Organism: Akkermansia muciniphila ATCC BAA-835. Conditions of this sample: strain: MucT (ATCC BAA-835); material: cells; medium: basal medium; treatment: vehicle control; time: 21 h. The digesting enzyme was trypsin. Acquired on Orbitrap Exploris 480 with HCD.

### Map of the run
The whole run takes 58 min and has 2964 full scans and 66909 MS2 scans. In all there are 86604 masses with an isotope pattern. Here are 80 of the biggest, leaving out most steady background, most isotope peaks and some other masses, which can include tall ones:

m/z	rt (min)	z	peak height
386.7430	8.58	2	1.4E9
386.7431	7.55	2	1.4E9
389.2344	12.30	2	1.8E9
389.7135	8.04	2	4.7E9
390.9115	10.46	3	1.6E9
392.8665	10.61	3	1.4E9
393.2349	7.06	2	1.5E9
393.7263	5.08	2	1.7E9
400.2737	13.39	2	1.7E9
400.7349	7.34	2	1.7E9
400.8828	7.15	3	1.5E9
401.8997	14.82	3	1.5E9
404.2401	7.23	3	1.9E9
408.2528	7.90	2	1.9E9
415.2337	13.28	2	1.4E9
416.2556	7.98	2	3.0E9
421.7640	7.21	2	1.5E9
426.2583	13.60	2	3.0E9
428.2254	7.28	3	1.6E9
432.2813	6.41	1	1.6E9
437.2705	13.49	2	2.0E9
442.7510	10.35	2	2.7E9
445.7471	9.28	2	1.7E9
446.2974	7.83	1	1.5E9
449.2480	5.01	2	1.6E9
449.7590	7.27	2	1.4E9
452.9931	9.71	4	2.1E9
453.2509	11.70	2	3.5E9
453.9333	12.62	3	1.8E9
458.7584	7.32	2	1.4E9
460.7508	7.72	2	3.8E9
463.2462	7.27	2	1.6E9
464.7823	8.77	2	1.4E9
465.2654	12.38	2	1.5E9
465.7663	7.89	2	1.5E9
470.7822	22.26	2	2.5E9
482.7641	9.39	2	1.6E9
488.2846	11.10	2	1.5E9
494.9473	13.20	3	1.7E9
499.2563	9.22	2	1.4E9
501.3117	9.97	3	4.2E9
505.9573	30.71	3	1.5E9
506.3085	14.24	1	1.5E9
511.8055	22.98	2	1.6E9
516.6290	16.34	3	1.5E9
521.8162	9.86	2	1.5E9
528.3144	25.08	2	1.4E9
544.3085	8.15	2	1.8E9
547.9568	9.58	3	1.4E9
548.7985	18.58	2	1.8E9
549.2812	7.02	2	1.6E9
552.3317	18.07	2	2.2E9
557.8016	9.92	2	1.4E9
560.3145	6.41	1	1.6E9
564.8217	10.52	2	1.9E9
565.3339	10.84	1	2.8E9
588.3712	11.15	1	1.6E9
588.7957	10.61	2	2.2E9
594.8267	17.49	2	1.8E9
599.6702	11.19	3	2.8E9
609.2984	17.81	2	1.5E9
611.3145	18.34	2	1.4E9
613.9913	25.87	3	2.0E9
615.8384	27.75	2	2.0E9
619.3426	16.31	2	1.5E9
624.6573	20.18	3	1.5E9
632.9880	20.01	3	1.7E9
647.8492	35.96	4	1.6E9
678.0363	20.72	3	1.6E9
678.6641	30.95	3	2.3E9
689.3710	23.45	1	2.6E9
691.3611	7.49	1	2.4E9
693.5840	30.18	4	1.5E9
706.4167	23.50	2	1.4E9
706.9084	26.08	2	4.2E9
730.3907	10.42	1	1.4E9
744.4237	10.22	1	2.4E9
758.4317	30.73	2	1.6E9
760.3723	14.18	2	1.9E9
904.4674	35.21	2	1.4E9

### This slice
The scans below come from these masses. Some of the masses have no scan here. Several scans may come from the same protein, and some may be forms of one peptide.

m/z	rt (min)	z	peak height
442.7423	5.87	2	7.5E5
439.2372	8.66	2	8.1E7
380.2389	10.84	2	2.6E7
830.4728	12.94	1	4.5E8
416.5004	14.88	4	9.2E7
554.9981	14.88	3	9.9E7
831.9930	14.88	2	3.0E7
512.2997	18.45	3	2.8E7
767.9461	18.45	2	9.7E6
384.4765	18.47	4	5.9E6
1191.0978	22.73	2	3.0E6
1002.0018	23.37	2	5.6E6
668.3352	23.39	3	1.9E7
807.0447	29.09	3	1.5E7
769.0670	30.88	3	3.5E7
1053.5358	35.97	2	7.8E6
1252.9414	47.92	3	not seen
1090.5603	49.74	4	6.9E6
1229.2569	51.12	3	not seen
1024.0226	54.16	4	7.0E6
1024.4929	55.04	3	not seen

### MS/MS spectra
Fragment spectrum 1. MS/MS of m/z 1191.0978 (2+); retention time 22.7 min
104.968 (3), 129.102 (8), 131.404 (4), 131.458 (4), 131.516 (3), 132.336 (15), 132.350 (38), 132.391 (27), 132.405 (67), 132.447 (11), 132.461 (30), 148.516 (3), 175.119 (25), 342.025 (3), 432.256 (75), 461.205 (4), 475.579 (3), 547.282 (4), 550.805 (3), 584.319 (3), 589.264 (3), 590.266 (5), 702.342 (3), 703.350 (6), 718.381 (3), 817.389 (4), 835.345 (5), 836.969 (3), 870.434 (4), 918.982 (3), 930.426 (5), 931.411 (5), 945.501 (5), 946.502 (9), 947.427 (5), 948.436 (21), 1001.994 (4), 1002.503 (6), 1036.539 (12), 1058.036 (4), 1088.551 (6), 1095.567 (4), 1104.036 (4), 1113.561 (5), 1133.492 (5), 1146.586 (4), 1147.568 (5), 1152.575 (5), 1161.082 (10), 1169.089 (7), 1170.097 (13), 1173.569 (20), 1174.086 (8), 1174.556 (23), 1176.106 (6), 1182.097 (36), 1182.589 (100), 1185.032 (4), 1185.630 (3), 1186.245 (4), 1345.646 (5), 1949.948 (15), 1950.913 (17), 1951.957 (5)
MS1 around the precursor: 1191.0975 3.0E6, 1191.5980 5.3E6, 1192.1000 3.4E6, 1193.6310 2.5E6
Hits:
- SYKGFYSVRQEQFLTDKER (prob. 90%)
Protein: Methionine--tRNA ligase (Amuc_2103, B2UPN4)
Peak labels:
* 175.119 = y1
* 432.256 = y3
* 547.282 = y4
* 1036.539 = y8
* 1001.994 = y16²⁺
* 1147.568 = y18²⁺
* 1088.551 = b9
* 1345.646 = b11
* 1949.948 = b16
* 1104.036 = b18²⁺
* 1182.097 = p-H2O²⁺
* 1182.589 = p-NH3²⁺
* 1002.503 = y16²⁺ iso1

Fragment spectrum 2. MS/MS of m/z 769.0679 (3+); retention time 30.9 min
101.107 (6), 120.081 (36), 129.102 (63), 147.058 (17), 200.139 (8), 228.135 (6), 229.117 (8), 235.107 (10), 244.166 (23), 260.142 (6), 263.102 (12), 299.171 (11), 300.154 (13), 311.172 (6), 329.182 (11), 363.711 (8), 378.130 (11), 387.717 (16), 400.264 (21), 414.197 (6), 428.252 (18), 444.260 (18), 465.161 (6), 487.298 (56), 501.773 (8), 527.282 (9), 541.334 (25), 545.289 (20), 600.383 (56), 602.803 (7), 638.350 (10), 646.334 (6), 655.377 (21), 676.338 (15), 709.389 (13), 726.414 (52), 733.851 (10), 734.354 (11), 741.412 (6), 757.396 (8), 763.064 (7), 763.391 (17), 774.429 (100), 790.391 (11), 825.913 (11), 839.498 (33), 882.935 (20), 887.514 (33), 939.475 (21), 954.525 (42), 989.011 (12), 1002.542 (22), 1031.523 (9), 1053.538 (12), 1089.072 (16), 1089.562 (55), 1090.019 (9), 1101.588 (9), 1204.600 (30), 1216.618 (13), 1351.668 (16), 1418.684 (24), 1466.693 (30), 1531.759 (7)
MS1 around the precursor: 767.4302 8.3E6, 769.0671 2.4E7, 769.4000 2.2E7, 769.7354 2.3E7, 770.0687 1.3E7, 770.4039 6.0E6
Hits:
- KAEVLNAIDFDSDLC(+71.04)ISRPK (prob. 90%)
Protein: Methionine--tRNA ligase (Amuc_2103, B2UPN4)
Peak labels:
* 244.166 = y2
* 400.264 = y3
* 487.298 = y4
* 600.383 = y5
* 774.429 = y6
* 387.717 = y6²⁺
* 887.514 = y7
* 444.260 = y7²⁺
* 1002.542 = y8
* 501.773 = y8²⁺
* 545.289 = y9²⁺
* 1204.600 = y10
* 602.803 = y10²⁺
* 1351.668 = y11
* 676.338 = y11²⁺
* 1466.693 = y12
* 733.851 = y12²⁺
* 790.391 = y13²⁺
* 825.913 = y14²⁺
* 882.935 = y15²⁺
* 939.475 = y16²⁺
* 989.011 = y17²⁺
* 1053.538 = y18²⁺
* 200.139 = b2
* 329.182 = b3
* 428.252 = b4
* 541.334 = b5
* 655.377 = b6
* 726.414 = b7
* 363.711 = b7²⁺
* 839.498 = b8
* 954.525 = b9
* 1101.588 = b10
* 1216.618 = b11
* 1418.684 = b13
* 1531.759 = b14
* 1031.523 = b18²⁺
* 129.102 = y1-H2O
* 757.396 = y6-NH3
* 311.172 = b3-H2O
* 638.350 = b6-NH3
* 709.389 = b7-NH3
* 101.107 = a1
* 763.064 = p-H2O³⁺
* 763.391 = p-NH3³⁺
* 228.135 = int LN
* 229.117 = int EV
* 235.107 = int DF-CO
* 263.102 = int DF
* 299.171 = int LNA
* 300.154 = int AEV
* 378.130 = int DFD
* 414.197 = int NAID
* 465.161 = int DFDS
* 120.081 = imm(F)
* 734.354 = y12²⁺ iso1

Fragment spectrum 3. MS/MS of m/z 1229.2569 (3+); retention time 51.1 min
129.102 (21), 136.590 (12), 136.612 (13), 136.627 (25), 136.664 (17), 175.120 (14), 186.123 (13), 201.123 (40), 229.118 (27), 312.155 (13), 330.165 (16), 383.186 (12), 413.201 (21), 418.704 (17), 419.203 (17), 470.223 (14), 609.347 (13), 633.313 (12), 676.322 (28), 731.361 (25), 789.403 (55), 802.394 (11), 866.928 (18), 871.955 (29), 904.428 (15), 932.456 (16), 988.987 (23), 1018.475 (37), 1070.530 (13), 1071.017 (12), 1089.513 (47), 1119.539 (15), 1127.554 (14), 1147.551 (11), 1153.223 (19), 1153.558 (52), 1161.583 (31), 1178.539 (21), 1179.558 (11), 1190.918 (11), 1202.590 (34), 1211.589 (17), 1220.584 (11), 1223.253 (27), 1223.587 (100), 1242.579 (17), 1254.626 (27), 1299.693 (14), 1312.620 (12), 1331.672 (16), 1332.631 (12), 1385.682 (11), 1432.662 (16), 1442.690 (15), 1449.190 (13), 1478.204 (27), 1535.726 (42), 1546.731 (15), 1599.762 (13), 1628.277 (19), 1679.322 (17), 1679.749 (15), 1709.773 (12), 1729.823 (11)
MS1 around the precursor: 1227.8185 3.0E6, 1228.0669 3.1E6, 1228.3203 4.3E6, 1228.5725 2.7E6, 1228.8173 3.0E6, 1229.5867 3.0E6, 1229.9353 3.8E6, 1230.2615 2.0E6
Hits:
- DITTGKDANFDADRLVMLYNTELANDLGNLCNR (prob. 99%)
Protein: Methionine--tRNA ligase (Amuc_2103, B2UPN4)
Peak labels:
* 175.120 = y1
* 676.322 = y6
* 789.403 = y7
* 904.428 = y8
* 1018.475 = y9
* 1089.513 = y10
* 1202.590 = y11
* 1432.662 = y13
* 1546.731 = y14
* 1709.773 = y15
* 1161.583 = y20²⁺
* 1254.626 = y22²⁺
* 1385.682 = y24²⁺
* 1442.690 = y25²⁺
* 1478.204 = y26²⁺
* 1535.726 = y27²⁺
* 1599.762 = y28²⁺
* 1628.277 = y29²⁺
* 1119.539 = y30³⁺
* 1153.223 = y31³⁺
* 1190.918 = y32³⁺
* 229.118 = b2
* 330.165 = b3
* 731.361 = b7
* 802.394 = b8
* 1178.539 = b11
* 866.928 = b16²⁺
* 932.456 = b17²⁺
* 988.987 = b18²⁺
* 1070.530 = b19²⁺
* 1127.554 = b20²⁺
* 1242.579 = b22²⁺
* 1449.190 = b26²⁺
* 312.155 = b3-H2O
* 413.201 = b4-H2O
* 470.223 = b5-H2O
* 201.123 = a2
* 1223.253 = p-H2O³⁺
* 1223.587 = p-NH3³⁺
* 186.123 = int GK
* 1153.558 = y31³⁺ iso1

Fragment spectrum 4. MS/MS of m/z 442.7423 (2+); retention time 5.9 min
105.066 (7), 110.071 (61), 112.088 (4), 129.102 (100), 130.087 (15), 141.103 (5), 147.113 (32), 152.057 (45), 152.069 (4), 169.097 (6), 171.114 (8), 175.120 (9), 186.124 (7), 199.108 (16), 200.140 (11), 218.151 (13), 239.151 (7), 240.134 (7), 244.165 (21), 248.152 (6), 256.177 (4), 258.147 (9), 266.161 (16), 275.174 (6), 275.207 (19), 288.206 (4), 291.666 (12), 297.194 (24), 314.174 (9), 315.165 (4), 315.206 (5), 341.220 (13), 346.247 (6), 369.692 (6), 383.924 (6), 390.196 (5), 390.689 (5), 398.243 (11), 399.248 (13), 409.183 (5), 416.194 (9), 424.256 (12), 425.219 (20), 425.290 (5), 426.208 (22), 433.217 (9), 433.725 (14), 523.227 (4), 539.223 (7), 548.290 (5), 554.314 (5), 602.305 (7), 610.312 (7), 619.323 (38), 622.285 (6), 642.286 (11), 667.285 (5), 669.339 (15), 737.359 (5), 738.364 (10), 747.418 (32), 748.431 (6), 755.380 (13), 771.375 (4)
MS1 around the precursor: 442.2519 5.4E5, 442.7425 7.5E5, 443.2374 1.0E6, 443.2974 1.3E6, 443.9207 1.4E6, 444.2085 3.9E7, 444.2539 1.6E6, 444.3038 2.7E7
Hits:
- HKAC(+71.04)VQK (prob. 75%)
Protein: Methionine--tRNA ligase (Amuc_2103, B2UPN4), if the peptide is right
Peak labels:
* 147.113 = y1
* 275.174 = y2
* 548.290 = y4
* 619.323 = y5
* 747.418 = y6
* 266.161 = b2
* 610.312 = b5
* 369.692 = b6²⁺
* 129.102 = y1-H2O
* 130.087 = y1-NH3
* 258.147 = y2-NH3
* 248.152 = b2-H2O
* 110.071 = imm(H)

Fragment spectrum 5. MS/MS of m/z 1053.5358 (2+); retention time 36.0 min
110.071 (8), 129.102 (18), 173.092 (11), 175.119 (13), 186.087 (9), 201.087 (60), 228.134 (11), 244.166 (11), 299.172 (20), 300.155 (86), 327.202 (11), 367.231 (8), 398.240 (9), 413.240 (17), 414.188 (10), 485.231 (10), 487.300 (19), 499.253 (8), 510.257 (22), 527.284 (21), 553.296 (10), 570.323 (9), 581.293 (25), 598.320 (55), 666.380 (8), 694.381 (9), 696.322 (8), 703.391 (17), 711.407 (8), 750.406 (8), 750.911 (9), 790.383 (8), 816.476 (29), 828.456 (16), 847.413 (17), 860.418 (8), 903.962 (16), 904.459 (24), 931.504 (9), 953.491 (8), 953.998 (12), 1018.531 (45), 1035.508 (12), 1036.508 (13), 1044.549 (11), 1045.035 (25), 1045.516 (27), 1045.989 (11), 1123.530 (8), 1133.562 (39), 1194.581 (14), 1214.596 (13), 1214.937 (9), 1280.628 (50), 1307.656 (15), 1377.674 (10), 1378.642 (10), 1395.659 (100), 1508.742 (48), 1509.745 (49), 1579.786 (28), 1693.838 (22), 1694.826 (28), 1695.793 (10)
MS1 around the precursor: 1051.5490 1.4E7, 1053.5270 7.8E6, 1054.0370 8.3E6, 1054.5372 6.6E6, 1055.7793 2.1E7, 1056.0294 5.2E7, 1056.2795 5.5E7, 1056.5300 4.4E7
Relative to scan 2, this peptide measures about 199.12 Da lighter. The peaks in common include that scan's y2 and y4. Moved by the same mass: scan 2's b7 to 527.284 (b5 here).
Hits:
- AEVLNAIDFDSDLCISRPK (prob. 99%)
Protein: Methionine--tRNA ligase (Amuc_2103, B2UPN4)
Peak labels:
* 244.166 = y2
* 487.300 = y4
* 703.391 = y6
* 816.476 = y7
* 931.504 = y8
* 1018.531 = y9
* 1133.562 = y10
* 1280.628 = y11
* 1395.659 = y12
* 1508.742 = y13
* 1579.786 = y14
* 1693.838 = y15
* 847.413 = y15²⁺
* 903.962 = y16²⁺
* 953.491 = y17²⁺
* 201.087 = b2
* 300.155 = b3
* 413.240 = b4
* 527.284 = b5
* 598.320 = b6
* 711.407 = b7
* 129.102 = y1-H2O
* 1378.642 = y12-NH3
* 510.257 = b5-NH3
* 581.293 = b6-NH3
* 694.381 = b7-NH3
* 173.092 = a2
* 570.323 = a6
* 186.087 = int NA
* 228.134 = int LN
* 299.172 = int LNA
* 327.202 = int VLN
* 398.240 = int VLNA
* 904.459 = y16²⁺ iso1
* 953.998 = y17²⁺ iso1
* 1509.745 = y13 iso1

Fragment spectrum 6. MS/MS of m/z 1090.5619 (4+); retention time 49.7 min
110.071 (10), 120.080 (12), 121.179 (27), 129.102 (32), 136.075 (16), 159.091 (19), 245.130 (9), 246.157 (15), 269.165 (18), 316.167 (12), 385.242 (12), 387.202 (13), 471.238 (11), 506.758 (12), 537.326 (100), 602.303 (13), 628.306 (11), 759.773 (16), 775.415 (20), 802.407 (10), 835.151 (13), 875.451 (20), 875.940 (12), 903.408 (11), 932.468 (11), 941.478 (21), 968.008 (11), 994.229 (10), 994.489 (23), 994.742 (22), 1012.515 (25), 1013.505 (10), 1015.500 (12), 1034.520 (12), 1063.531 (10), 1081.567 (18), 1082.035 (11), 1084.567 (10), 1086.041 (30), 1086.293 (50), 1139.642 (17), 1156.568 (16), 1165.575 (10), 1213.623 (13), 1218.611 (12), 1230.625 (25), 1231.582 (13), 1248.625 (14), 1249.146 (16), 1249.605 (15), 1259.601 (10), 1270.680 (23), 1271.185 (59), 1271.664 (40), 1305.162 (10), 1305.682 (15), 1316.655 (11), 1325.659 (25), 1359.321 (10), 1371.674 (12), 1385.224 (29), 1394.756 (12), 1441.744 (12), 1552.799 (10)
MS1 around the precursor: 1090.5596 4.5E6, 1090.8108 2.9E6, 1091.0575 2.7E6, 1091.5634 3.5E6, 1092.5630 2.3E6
Hits:
- LGITPQEHVNNITGQFLALWDRLGISNDGWASTTDPRHK as its M+1 isotope (prob. 35%)
- LGITPQEHVNN(+0.98)ITGQFLALWDRLGISNDGWASTTDPRHK (prob. 15%)
- LGITPQEHVN(+0.98)NITGQFLALWDRLGISNDGWASTTDPRHK (prob. 15%)
- LGITPQEHVNNITGQ(+0.98)FLALWDRLGISNDGWASTTDPRHK (prob. 10%)
Protein: Methionine--tRNA ligase (Amuc_2103, B2UPN4), if the peptide is right
Peak labels, taking the likeliest candidate:
* 537.326 = y4
* 269.165 = y4²⁺
* 941.478 = y8
* 471.238 = y8²⁺
* 1012.515 = y9
* 506.758 = y9²⁺
* 628.306 = y11²⁺
* 1063.531 = y19²⁺
* 1156.568 = y20²⁺
* 1248.625 = y22²⁺
* 1305.162 = y23²⁺
* 385.242 = b4
* 602.303 = b11²⁺
* 875.451 = b16²⁺
* 129.102 = y1-H2O
* 994.489 = y9-H2O
* 1385.224 = b25-H2O²⁺
* 1086.041 = p-NH3⁴⁺
* 110.071 = imm(H)
* 120.080 = imm(F)
* 159.091 = imm(W)
* 1086.293 = p-NH3⁴⁺ iso1

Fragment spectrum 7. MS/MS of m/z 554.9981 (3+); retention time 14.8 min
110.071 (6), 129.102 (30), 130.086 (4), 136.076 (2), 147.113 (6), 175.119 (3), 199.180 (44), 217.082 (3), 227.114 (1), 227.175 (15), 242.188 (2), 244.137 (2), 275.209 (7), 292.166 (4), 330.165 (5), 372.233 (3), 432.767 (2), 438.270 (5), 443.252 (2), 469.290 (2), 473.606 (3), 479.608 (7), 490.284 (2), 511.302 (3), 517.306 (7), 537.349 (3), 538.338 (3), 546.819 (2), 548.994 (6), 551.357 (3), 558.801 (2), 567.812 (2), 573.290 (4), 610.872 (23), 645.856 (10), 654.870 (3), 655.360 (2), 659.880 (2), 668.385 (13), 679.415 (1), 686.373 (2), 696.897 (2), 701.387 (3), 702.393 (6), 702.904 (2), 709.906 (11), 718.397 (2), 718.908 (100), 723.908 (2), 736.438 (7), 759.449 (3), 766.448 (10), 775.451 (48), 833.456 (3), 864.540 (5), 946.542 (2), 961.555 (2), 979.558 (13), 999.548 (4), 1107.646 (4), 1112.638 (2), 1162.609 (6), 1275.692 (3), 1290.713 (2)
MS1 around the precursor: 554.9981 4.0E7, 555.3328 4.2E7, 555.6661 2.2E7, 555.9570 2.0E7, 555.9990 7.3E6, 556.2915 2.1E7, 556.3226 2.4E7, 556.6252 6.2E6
Hits:
- ILTDLKDKGQLYKK (prob. 99%)
Protein: Methionine--tRNA ligase (Amuc_2103, B2UPN4)
Peak labels:
* 147.113 = y1
* 275.209 = y2
* 438.270 = y3
* 551.357 = y4
* 679.415 = y5
* 736.438 = y6
* 864.540 = y7
* 432.767 = y7²⁺
* 979.558 = y8
* 490.284 = y8²⁺
* 1107.646 = y9
* 610.872 = y10²⁺
* 668.385 = y11²⁺
* 718.908 = y12²⁺
* 479.608 = y12³⁺
* 775.451 = y13²⁺
* 517.306 = y13³⁺
* 227.175 = b2
* 443.252 = b4
* 1112.638 = b10
* 129.102 = y1-H2O
* 130.086 = y1-NH3
* 961.555 = y8-H2O
* 659.880 = y11-NH3²⁺
* 709.906 = y12-H2O²⁺
* 766.448 = y13-H2O²⁺
* 686.373 = b12-NH3²⁺
* 199.180 = a2
* 548.994 = p-H2O³⁺
* 217.082 = int TD
* 242.188 = int LK
* 292.166 = int YK
* 330.165 = int LTD
* 136.076 = imm(Y)

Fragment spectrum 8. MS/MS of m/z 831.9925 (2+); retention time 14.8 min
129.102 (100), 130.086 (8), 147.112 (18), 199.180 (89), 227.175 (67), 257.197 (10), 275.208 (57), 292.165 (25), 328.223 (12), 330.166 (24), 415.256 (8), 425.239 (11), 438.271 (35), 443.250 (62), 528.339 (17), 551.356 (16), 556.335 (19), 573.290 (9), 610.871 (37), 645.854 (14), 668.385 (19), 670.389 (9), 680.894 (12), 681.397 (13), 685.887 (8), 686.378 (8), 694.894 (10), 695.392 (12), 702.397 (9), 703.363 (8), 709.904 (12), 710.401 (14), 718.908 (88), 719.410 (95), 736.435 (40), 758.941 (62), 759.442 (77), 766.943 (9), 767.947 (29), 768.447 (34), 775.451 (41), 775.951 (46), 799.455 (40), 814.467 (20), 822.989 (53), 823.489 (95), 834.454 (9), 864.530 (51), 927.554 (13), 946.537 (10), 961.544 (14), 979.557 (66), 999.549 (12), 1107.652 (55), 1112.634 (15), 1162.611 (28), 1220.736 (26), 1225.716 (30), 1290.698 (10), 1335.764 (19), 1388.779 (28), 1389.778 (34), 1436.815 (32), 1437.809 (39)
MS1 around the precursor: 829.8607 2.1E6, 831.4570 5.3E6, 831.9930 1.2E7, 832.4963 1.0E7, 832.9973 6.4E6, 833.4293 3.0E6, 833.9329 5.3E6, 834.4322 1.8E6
Same neutral mass as scan 7, in a different charge state and at about the same time. Recurring here: scan 7's y6, y7, y8, y9, y10²⁺, y11²⁺, y12²⁺ and y13²⁺.
Hits:
- ILTDLKDKGQLYKK (prob. 99%)
Protein: Methionine--tRNA ligase (Amuc_2103, B2UPN4)
Peak labels:
* 147.112 = y1
* 275.208 = y2
* 438.271 = y3
* 551.356 = y4
* 736.435 = y6
* 864.530 = y7
* 979.557 = y8
* 1107.652 = y9
* 1220.736 = y10
* 610.871 = y10²⁺
* 1335.764 = y11
* 668.385 = y11²⁺
* 1436.815 = y12
* 718.908 = y12²⁺
* 775.451 = y13²⁺
* 227.175 = b2
* 328.223 = b3
* 443.250 = b4
* 556.335 = b5
* 799.455 = b7
* 927.554 = b8
* 1112.634 = b10
* 1225.716 = b11
* 1388.779 = b12
* 694.894 = b12²⁺
* 758.941 = b13²⁺
* 129.102 = y1-H2O
* 130.086 = y1-NH3
* 257.197 = y2-H2O
* 719.410 = y6-NH3
* 961.544 = y8-H2O
* 709.904 = y12-H2O²⁺
* 710.401 = y12-NH3²⁺
* 766.943 = y13-NH3²⁺
* 425.239 = b4-H2O
* 685.887 = b12-H2O²⁺
* 686.378 = b12-NH3²⁺
* 199.180 = a2
* 415.256 = a4
* 528.339 = a5
* 822.989 = p-H2O²⁺
* 292.165 = int YK
* 330.166 = int LTD
* 695.392 = b12²⁺ iso1
* 759.442 = b13²⁺ iso1
* 775.951 = y13²⁺ iso1
* 823.489 = p-H2O²⁺ iso1
* 1389.778 = b12 iso1
* 1437.809 = y12 iso1

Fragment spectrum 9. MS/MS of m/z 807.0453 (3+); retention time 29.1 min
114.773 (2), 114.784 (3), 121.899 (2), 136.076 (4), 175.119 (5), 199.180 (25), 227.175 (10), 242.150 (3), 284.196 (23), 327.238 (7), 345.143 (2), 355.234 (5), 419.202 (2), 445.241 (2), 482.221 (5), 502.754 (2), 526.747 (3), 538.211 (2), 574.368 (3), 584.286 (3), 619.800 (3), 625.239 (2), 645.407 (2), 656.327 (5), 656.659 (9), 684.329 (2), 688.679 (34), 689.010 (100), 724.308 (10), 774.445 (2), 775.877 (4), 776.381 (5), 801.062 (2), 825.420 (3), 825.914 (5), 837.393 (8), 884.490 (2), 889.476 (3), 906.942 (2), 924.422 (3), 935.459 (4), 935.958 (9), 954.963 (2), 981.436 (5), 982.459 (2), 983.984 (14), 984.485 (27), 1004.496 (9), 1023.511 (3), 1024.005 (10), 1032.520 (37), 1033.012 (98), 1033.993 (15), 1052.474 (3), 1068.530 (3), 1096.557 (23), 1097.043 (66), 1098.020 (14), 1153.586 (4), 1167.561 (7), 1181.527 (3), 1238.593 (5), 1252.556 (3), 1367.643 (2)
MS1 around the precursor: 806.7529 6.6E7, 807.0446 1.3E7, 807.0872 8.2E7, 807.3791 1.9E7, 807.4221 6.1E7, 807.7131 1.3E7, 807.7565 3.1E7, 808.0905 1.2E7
Hits:
- RYCDSVISGAEAYDDEASKALR (prob. 90%)
Protein: Methionine--tRNA ligase (Amuc_2103, B2UPN4)
Peak labels:
* 175.119 = y1
* 574.368 = y5
* 645.407 = y6
* 774.445 = y7
* 889.476 = y8
* 445.241 = y8²⁺
* 1004.496 = y9
* 502.754 = y9²⁺
* 1167.561 = y10
* 584.286 = y10²⁺
* 1238.593 = y11
* 619.800 = y11²⁺
* 1367.643 = y12
* 684.329 = y12²⁺
* 538.211 = b4
* 625.239 = b5
* 724.308 = b6
* 837.393 = b7
* 419.202 = b7²⁺
* 924.422 = b8
* 981.436 = b9
* 1052.474 = b10
* 526.747 = b10²⁺
* 1181.527 = b11
* 1252.556 = b12
* 482.221 = b9-H2O²⁺
* 136.076 = imm(Y)

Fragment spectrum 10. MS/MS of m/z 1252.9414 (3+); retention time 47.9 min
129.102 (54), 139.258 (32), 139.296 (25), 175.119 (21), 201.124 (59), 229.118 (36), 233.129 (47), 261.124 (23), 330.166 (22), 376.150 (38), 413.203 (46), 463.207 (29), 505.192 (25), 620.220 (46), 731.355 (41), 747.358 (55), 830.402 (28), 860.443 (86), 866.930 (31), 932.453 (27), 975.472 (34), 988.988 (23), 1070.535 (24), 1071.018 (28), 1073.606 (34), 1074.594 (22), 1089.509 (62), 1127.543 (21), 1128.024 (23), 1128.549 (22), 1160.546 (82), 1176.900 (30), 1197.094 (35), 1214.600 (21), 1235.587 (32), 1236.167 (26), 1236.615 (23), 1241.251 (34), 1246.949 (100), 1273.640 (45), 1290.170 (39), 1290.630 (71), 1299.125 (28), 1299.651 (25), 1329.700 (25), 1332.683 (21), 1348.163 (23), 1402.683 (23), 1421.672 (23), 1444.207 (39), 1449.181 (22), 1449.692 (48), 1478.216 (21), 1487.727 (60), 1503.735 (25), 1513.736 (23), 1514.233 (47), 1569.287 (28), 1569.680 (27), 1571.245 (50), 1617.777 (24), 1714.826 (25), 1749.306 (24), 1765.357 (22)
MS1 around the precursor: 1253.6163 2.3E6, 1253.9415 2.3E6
Compared with scan 3, the neutral mass is about 71.05 Da heavier. The peaks in common include that scan's b7, b16²⁺, b17²⁺, b18²⁺, b19²⁺, b20²⁺, b26²⁺ and y1. Shifted by that mass: that scan's y6 to 747.358, y7 to 860.443, y8 to 975.472, y9 to 1089.509, y10 to 1160.546.
Hits:
- DITTGKDANFDADRLVMLYNTELANDLGNLC(+71.04)NR (prob. 70%)
Protein: Methionine--tRNA ligase (Amuc_2103, B2UPN4), if the peptide is right
Peak labels:
* 175.119 = y1
* 463.207 = y3
* 747.358 = y6
* 860.443 = y7
* 975.472 = y8
* 1089.509 = y9
* 1160.546 = y10
* 1273.640 = y11
* 1402.683 = y12
* 1503.735 = y13
* 1617.777 = y14
* 1197.094 = y20²⁺
* 1478.216 = y25²⁺
* 1513.736 = y26²⁺
* 1571.245 = y27²⁺
* 1176.900 = y31³⁺
* 1214.600 = y32³⁺
* 229.118 = b2
* 330.166 = b3
* 731.355 = b7
* 866.930 = b16²⁺
* 932.453 = b17²⁺
* 988.988 = b18²⁺
* 1070.535 = b19²⁺
* 1127.543 = b20²⁺
* 1299.125 = b23²⁺
* 1449.181 = b26²⁺
* 413.203 = b4-H2O
* 1714.826 = b16-H2O
* 1290.630 = b23-NH3²⁺
* 201.124 = a2
* 1246.949 = p-H2O³⁺
* 1449.692 = b26²⁺ iso1
* 1514.233 = y26²⁺ iso1

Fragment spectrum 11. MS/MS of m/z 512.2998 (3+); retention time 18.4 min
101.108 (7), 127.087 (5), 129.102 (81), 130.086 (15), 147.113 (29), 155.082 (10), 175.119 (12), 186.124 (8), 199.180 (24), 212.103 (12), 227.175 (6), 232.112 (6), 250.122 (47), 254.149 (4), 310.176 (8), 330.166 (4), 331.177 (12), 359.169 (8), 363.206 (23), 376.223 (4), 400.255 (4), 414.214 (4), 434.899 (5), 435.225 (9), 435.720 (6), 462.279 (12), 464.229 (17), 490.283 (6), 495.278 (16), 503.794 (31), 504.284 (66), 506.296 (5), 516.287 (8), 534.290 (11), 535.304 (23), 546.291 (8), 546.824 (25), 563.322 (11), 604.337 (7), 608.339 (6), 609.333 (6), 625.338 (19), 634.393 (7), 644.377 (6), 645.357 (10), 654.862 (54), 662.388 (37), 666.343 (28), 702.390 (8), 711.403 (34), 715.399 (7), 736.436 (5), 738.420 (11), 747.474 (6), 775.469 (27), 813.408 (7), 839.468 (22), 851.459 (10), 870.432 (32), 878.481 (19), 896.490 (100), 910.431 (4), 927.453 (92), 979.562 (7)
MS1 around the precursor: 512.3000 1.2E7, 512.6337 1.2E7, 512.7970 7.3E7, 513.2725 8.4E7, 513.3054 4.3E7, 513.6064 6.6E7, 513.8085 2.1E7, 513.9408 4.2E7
Against scan 8, this peptide measures about 128.09 Da lighter. Shared peaks include scan 8's b2 and y1. Moved by the same mass: that scan's y3 to 310.176 (y2 here), y6 to 608.339 (y5 here), y7 to 736.436 (y6 here), y8 to 851.459 (y7 here), y9 to 979.562 (y8 here).
Hits:
- ILTDLKDKGQLYK (prob. 99%)
Protein: Methionine--tRNA ligase (Amuc_2103, B2UPN4)
Peak labels:
* 147.113 = y1
* 310.176 = y2
* 608.339 = y5
* 736.436 = y6
* 851.459 = y7
* 979.562 = y8
* 490.283 = y8²⁺
* 546.824 = y9²⁺
* 604.337 = y10²⁺
* 654.862 = y11²⁺
* 711.403 = y12²⁺
* 227.175 = b2
* 129.102 = y1-H2O
* 130.086 = y1-NH3
* 534.290 = y4-NH3
* 199.180 = a2
* 506.296 = p-H2O³⁺
* 330.166 = int LTD
* 101.108 = imm(K)
Probable co-eluting peptide: KGTLYVICK [z=2] - b2 186.124, y2 250.122, y3 363.206, b4 400.255, b5 563.322, y5 625.338, b6 662.388, y6 738.420, b7 775.469, y7 839.468, b8 878.481, y8 896.490

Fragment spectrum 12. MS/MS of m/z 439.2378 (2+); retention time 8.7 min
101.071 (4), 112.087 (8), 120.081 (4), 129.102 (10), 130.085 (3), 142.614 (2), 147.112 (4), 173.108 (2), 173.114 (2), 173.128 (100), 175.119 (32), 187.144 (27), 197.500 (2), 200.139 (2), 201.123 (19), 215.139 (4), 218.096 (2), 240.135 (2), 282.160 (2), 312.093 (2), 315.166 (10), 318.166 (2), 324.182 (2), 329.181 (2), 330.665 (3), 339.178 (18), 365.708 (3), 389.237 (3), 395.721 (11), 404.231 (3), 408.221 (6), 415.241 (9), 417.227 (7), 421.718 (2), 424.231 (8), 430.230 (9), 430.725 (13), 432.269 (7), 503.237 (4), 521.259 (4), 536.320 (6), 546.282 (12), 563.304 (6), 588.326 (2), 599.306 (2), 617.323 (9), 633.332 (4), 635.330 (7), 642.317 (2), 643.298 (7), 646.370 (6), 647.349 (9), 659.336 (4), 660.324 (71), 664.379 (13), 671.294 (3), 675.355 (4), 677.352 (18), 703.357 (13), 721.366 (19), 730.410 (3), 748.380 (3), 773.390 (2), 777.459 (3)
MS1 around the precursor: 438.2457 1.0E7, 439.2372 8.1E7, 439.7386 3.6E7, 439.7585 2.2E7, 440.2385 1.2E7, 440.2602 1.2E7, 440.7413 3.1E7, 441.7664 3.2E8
Hits:
- SINMTRR (prob. 95%)
Protein: Methionine--tRNA ligase (Amuc_2103, B2UPN4)
Peak labels:
* 175.119 = y1
* 432.269 = y3
* 563.304 = y4
* 282.160 = y4²⁺
* 677.352 = y5
* 339.178 = y5²⁺
* 395.721 = y6²⁺
* 201.123 = b2
* 315.166 = b3
* 703.357 = b6
* 415.241 = y3-NH3
* 546.282 = y4-NH3
* 659.336 = y5-H2O
* 660.324 = y5-NH3
* 330.665 = y5-NH3²⁺
* 173.128 = a2
* 430.230 = p-H2O²⁺
* 430.725 = p-NH3²⁺
* 503.237 = int NMTR
* 112.087 = imm(R-NH3)
Probable co-eluting peptide: TLQKFNK [z=2] - y1 147.112, b2 215.139, y3 408.221, y4 536.320, y5 664.379, y6 777.459

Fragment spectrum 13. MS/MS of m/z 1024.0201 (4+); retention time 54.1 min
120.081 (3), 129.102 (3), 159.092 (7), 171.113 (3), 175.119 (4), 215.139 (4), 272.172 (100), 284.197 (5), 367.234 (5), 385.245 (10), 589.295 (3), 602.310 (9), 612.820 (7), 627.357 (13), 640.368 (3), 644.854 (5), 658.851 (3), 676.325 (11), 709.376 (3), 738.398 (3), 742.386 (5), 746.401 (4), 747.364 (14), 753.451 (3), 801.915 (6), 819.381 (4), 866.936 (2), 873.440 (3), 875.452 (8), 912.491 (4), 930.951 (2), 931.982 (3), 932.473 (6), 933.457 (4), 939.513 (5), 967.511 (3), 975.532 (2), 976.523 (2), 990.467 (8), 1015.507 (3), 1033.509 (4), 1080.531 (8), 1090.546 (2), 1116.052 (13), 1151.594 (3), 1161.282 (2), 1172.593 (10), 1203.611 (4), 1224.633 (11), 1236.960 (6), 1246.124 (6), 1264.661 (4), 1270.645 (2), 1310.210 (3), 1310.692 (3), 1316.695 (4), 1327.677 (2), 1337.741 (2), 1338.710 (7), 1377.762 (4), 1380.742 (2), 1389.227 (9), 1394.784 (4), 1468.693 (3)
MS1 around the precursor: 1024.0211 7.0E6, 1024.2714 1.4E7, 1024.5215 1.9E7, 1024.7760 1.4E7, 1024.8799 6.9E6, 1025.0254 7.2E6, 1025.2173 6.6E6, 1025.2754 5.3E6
Hits:
- LGITPQEHVNNITGQFLALWDRLGISNDGWASTTDPR (prob. 99%)
Protein: Methionine--tRNA ligase (Amuc_2103, B2UPN4)
Peak labels:
* 175.119 = y1
* 272.172 = y2
* 589.295 = y5
* 676.325 = y6
* 747.364 = y7
* 990.467 = y9
* 873.440 = y16²⁺
* 930.951 = y17²⁺
* 1080.531 = y19²⁺
* 1116.052 = y20²⁺
* 1172.593 = y21²⁺
* 1246.124 = y22²⁺
* 171.113 = b2
* 284.197 = b3
* 385.245 = b4
* 975.532 = b9
* 1203.611 = b11
* 602.310 = b11²⁺
* 1316.695 = b12
* 658.851 = b12²⁺
* 709.376 = b13²⁺
* 801.915 = b15²⁺
* 875.452 = b16²⁺
* 931.982 = b17²⁺
* 967.511 = b18²⁺
* 367.234 = b4-H2O
* 866.936 = b16-NH3²⁺
* 215.139 = int IT
* 120.081 = imm(F)
* 159.092 = imm(W)
Probable co-eluting peptide: VGLADALLGEPDLLILDEPTNGLDPNQIR [z=3] - y5 627.357, b7 640.368, y6 742.386, b8 753.451, y8 912.491, b10 939.513, b12 1151.594, y11 1224.633, b14 1377.762

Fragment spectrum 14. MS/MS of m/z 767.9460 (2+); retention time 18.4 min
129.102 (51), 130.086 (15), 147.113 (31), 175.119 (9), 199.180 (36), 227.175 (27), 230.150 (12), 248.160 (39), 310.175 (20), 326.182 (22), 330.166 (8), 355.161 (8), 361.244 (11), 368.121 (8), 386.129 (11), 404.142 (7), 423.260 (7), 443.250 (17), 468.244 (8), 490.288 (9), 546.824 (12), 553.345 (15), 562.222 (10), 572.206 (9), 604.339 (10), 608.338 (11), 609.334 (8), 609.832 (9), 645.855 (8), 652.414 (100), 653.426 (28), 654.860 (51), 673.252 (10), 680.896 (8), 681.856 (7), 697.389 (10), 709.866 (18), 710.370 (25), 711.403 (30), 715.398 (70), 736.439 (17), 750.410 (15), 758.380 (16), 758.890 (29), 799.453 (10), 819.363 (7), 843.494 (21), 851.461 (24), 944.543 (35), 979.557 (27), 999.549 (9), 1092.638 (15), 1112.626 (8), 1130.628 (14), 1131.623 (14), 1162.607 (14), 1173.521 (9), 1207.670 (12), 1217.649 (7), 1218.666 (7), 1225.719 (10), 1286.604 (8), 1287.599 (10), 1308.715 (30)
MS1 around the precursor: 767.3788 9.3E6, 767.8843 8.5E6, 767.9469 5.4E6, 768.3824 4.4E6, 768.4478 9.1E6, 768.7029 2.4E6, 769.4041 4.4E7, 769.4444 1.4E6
The same neutral mass as scan 11, in a different charge state and at about the same time. The peaks in common include that scan's y5, y6, y7, y8, y9²⁺, y10²⁺, y11²⁺ and y12²⁺.
Hits:
- ILTDLKDKGQLYK (prob. 99%)
Protein: Methionine--tRNA ligase (Amuc_2103, B2UPN4)
Peak labels:
* 147.113 = y1
* 310.175 = y2
* 423.260 = y3
* 608.338 = y5
* 736.439 = y6
* 851.461 = y7
* 979.557 = y8
* 1092.638 = y9
* 546.824 = y9²⁺
* 1207.670 = y10
* 604.339 = y10²⁺
* 1308.715 = y11
* 654.860 = y11²⁺
* 711.403 = y12²⁺
* 227.175 = b2
* 443.250 = b4
* 799.453 = b7
* 1112.626 = b10
* 1225.719 = b11
* 129.102 = y1-H2O
* 130.086 = y1-NH3
* 645.855 = y11-H2O²⁺
* 199.180 = a2
* 330.166 = int LTD

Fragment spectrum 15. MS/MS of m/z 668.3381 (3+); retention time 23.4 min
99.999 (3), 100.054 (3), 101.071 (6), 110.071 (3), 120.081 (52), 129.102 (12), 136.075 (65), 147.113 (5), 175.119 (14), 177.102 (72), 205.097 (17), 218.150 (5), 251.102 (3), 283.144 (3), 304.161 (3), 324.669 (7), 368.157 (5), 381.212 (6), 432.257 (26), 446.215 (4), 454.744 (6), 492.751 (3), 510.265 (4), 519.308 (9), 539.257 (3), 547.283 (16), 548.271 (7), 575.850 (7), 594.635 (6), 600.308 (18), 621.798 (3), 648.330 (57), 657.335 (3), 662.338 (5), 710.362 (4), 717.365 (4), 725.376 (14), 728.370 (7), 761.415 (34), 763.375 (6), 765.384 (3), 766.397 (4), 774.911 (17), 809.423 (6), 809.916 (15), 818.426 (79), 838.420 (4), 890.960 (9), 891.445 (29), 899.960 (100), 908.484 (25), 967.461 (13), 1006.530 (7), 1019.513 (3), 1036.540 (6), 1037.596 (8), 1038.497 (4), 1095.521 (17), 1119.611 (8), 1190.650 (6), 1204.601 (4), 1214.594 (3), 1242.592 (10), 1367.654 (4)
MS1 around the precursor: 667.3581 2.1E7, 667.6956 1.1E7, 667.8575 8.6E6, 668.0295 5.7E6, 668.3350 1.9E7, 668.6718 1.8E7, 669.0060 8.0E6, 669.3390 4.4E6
Against scan 1, this peptide measures about 378.19 Da lighter. Recurring here: that scan's y1, y3, y4 and y8. Moved by the same mass: that scan's b9 to 710.362 (b6 here), b11 to 967.461 (b8 here).
Hits:
- GFYSVRQEQFLTDKER (prob. 99%)
Protein: Methionine--tRNA ligase (Amuc_2103, B2UPN4)
Peak labels:
* 175.119 = y1
* 304.161 = y2
* 432.257 = y3
* 547.283 = y4
* 648.330 = y5
* 324.669 = y5²⁺
* 761.415 = y6
* 381.212 = y6²⁺
* 908.484 = y7
* 454.744 = y7²⁺
* 1036.540 = y8
* 725.376 = y11²⁺
* 774.911 = y12²⁺
* 818.426 = y13²⁺
* 899.960 = y14²⁺
* 600.308 = y14³⁺
* 205.097 = b2
* 368.157 = b3
* 710.362 = b6
* 838.420 = b7
* 967.461 = b8
* 1095.521 = b9
* 1242.592 = b10
* 621.798 = b10²⁺
* 1019.513 = y8-NH3
* 510.265 = y8-NH3²⁺
* 766.397 = y12-NH3²⁺
* 809.423 = y13-H2O²⁺
* 809.916 = y13-NH3²⁺
* 890.960 = y14-H2O²⁺
* 539.257 = b9-H2O²⁺
* 177.102 = a2
* 1214.594 = a10
* 662.338 = p-H2O³⁺
* 251.102 = int YS
* 101.071 = imm(Q)
* 120.081 = imm(F)
* 136.075 = imm(Y)

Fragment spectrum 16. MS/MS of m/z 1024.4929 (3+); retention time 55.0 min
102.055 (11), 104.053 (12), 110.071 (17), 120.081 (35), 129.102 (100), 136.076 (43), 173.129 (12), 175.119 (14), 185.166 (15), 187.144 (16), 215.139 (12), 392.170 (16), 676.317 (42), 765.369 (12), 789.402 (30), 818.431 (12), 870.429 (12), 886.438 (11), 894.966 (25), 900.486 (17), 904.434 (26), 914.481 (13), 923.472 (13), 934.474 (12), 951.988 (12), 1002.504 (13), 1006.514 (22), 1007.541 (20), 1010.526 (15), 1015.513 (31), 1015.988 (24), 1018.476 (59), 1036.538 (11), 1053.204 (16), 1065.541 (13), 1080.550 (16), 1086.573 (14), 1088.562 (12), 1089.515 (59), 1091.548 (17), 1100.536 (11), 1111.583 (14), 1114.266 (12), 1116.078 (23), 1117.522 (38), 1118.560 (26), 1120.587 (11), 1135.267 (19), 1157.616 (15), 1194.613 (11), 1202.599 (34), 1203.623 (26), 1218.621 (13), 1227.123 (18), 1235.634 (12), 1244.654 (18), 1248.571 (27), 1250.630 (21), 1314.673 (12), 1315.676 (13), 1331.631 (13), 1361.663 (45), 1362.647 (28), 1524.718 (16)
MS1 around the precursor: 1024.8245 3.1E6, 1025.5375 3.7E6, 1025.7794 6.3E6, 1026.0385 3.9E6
Hits:
- DANFDADRLVMLYNTELANDLGNLCNR as its M+1 isotope (prob. 90%)
Protein: Methionine--tRNA ligase (Amuc_2103, B2UPN4)
Peak labels:
* 175.119 = y1
* 392.170 = y3
* 676.317 = y6
* 789.402 = y7
* 904.434 = y8
* 1089.515 = y10
* 1202.599 = y11
* 1331.631 = y12
* 1018.476 = b9
* 1117.522 = b10
* 1248.571 = b11
* 1361.663 = b12
* 1524.718 = b13
* 765.369 = y14-NH3²⁺
* 102.055 = imm(E)
* 104.053 = imm(M)
* 120.081 = imm(F)
* 136.076 = imm(Y)

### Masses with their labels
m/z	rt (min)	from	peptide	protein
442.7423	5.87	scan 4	HKAC(+71.04)VQK (uncertain)	Methionine--tRNA ligase (B2UPN4), if the peptide is right
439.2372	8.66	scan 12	SINMTRR	Methionine--tRNA ligase (B2UPN4)
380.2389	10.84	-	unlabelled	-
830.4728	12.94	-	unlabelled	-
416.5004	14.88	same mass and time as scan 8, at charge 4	ILTDLKDKGQLYKK	Methionine--tRNA ligase (B2UPN4)
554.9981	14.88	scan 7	ILTDLKDKGQLYKK	Methionine--tRNA ligase (B2UPN4)
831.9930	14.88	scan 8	ILTDLKDKGQLYKK	Methionine--tRNA ligase (B2UPN4)
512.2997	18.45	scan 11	ILTDLKDKGQLYK	Methionine--tRNA ligase (B2UPN4)
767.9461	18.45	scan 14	ILTDLKDKGQLYK	Methionine--tRNA ligase (B2UPN4)
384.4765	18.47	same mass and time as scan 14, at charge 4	ILTDLKDKGQLYK	Methionine--tRNA ligase (B2UPN4)
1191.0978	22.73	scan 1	SYKGFYSVRQEQFLTDKER	Methionine--tRNA ligase (B2UPN4)
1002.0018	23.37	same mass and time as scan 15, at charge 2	GFYSVRQEQFLTDKER	Methionine--tRNA ligase (B2UPN4)
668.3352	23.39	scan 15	GFYSVRQEQFLTDKER	Methionine--tRNA ligase (B2UPN4)
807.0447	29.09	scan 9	RYCDSVISGAEAYDDEASKALR	Methionine--tRNA ligase (B2UPN4)
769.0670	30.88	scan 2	KAEVLNAIDFDSDLC(+71.04)ISRPK	Methionine--tRNA ligase (B2UPN4)
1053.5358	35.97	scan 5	AEVLNAIDFDSDLCISRPK	Methionine--tRNA ligase (B2UPN4)
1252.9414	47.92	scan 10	DITTGKDANFDADRLVMLYNTELANDLGNLC(+71.04)NR (uncertain)	Methionine--tRNA ligase (B2UPN4), if the peptide is right
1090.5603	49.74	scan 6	LGITPQEHVNNITGQFLALWDRLGISNDGWASTTDPRHK as its M+1 isotope (only a guess)	Methionine--tRNA ligase (B2UPN4), if the peptide is right
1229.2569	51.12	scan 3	DITTGKDANFDADRLVMLYNTELANDLGNLCNR	Methionine--tRNA ligase (B2UPN4)
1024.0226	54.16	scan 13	LGITPQEHVNNITGQFLALWDRLGISNDGWASTTDPR	Methionine--tRNA ligase (B2UPN4)
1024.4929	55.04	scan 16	DANFDADRLVMLYNTELANDLGNLCNR as its M+1 isotope	Methionine--tRNA ligase (B2UPN4)

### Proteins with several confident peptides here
- Scans 1, 2, 3, 5, 7, 8, 9, 11, 12, 13, 14, 15 and 16: 11 peptides of Methionine--tRNA ligase (Amuc_2103, B2UPN4). These scans cover residues 75-111, 119-151, 200-219 and 346-406 of its 550 residues. Scans 4, 6 and 10 may belong here too.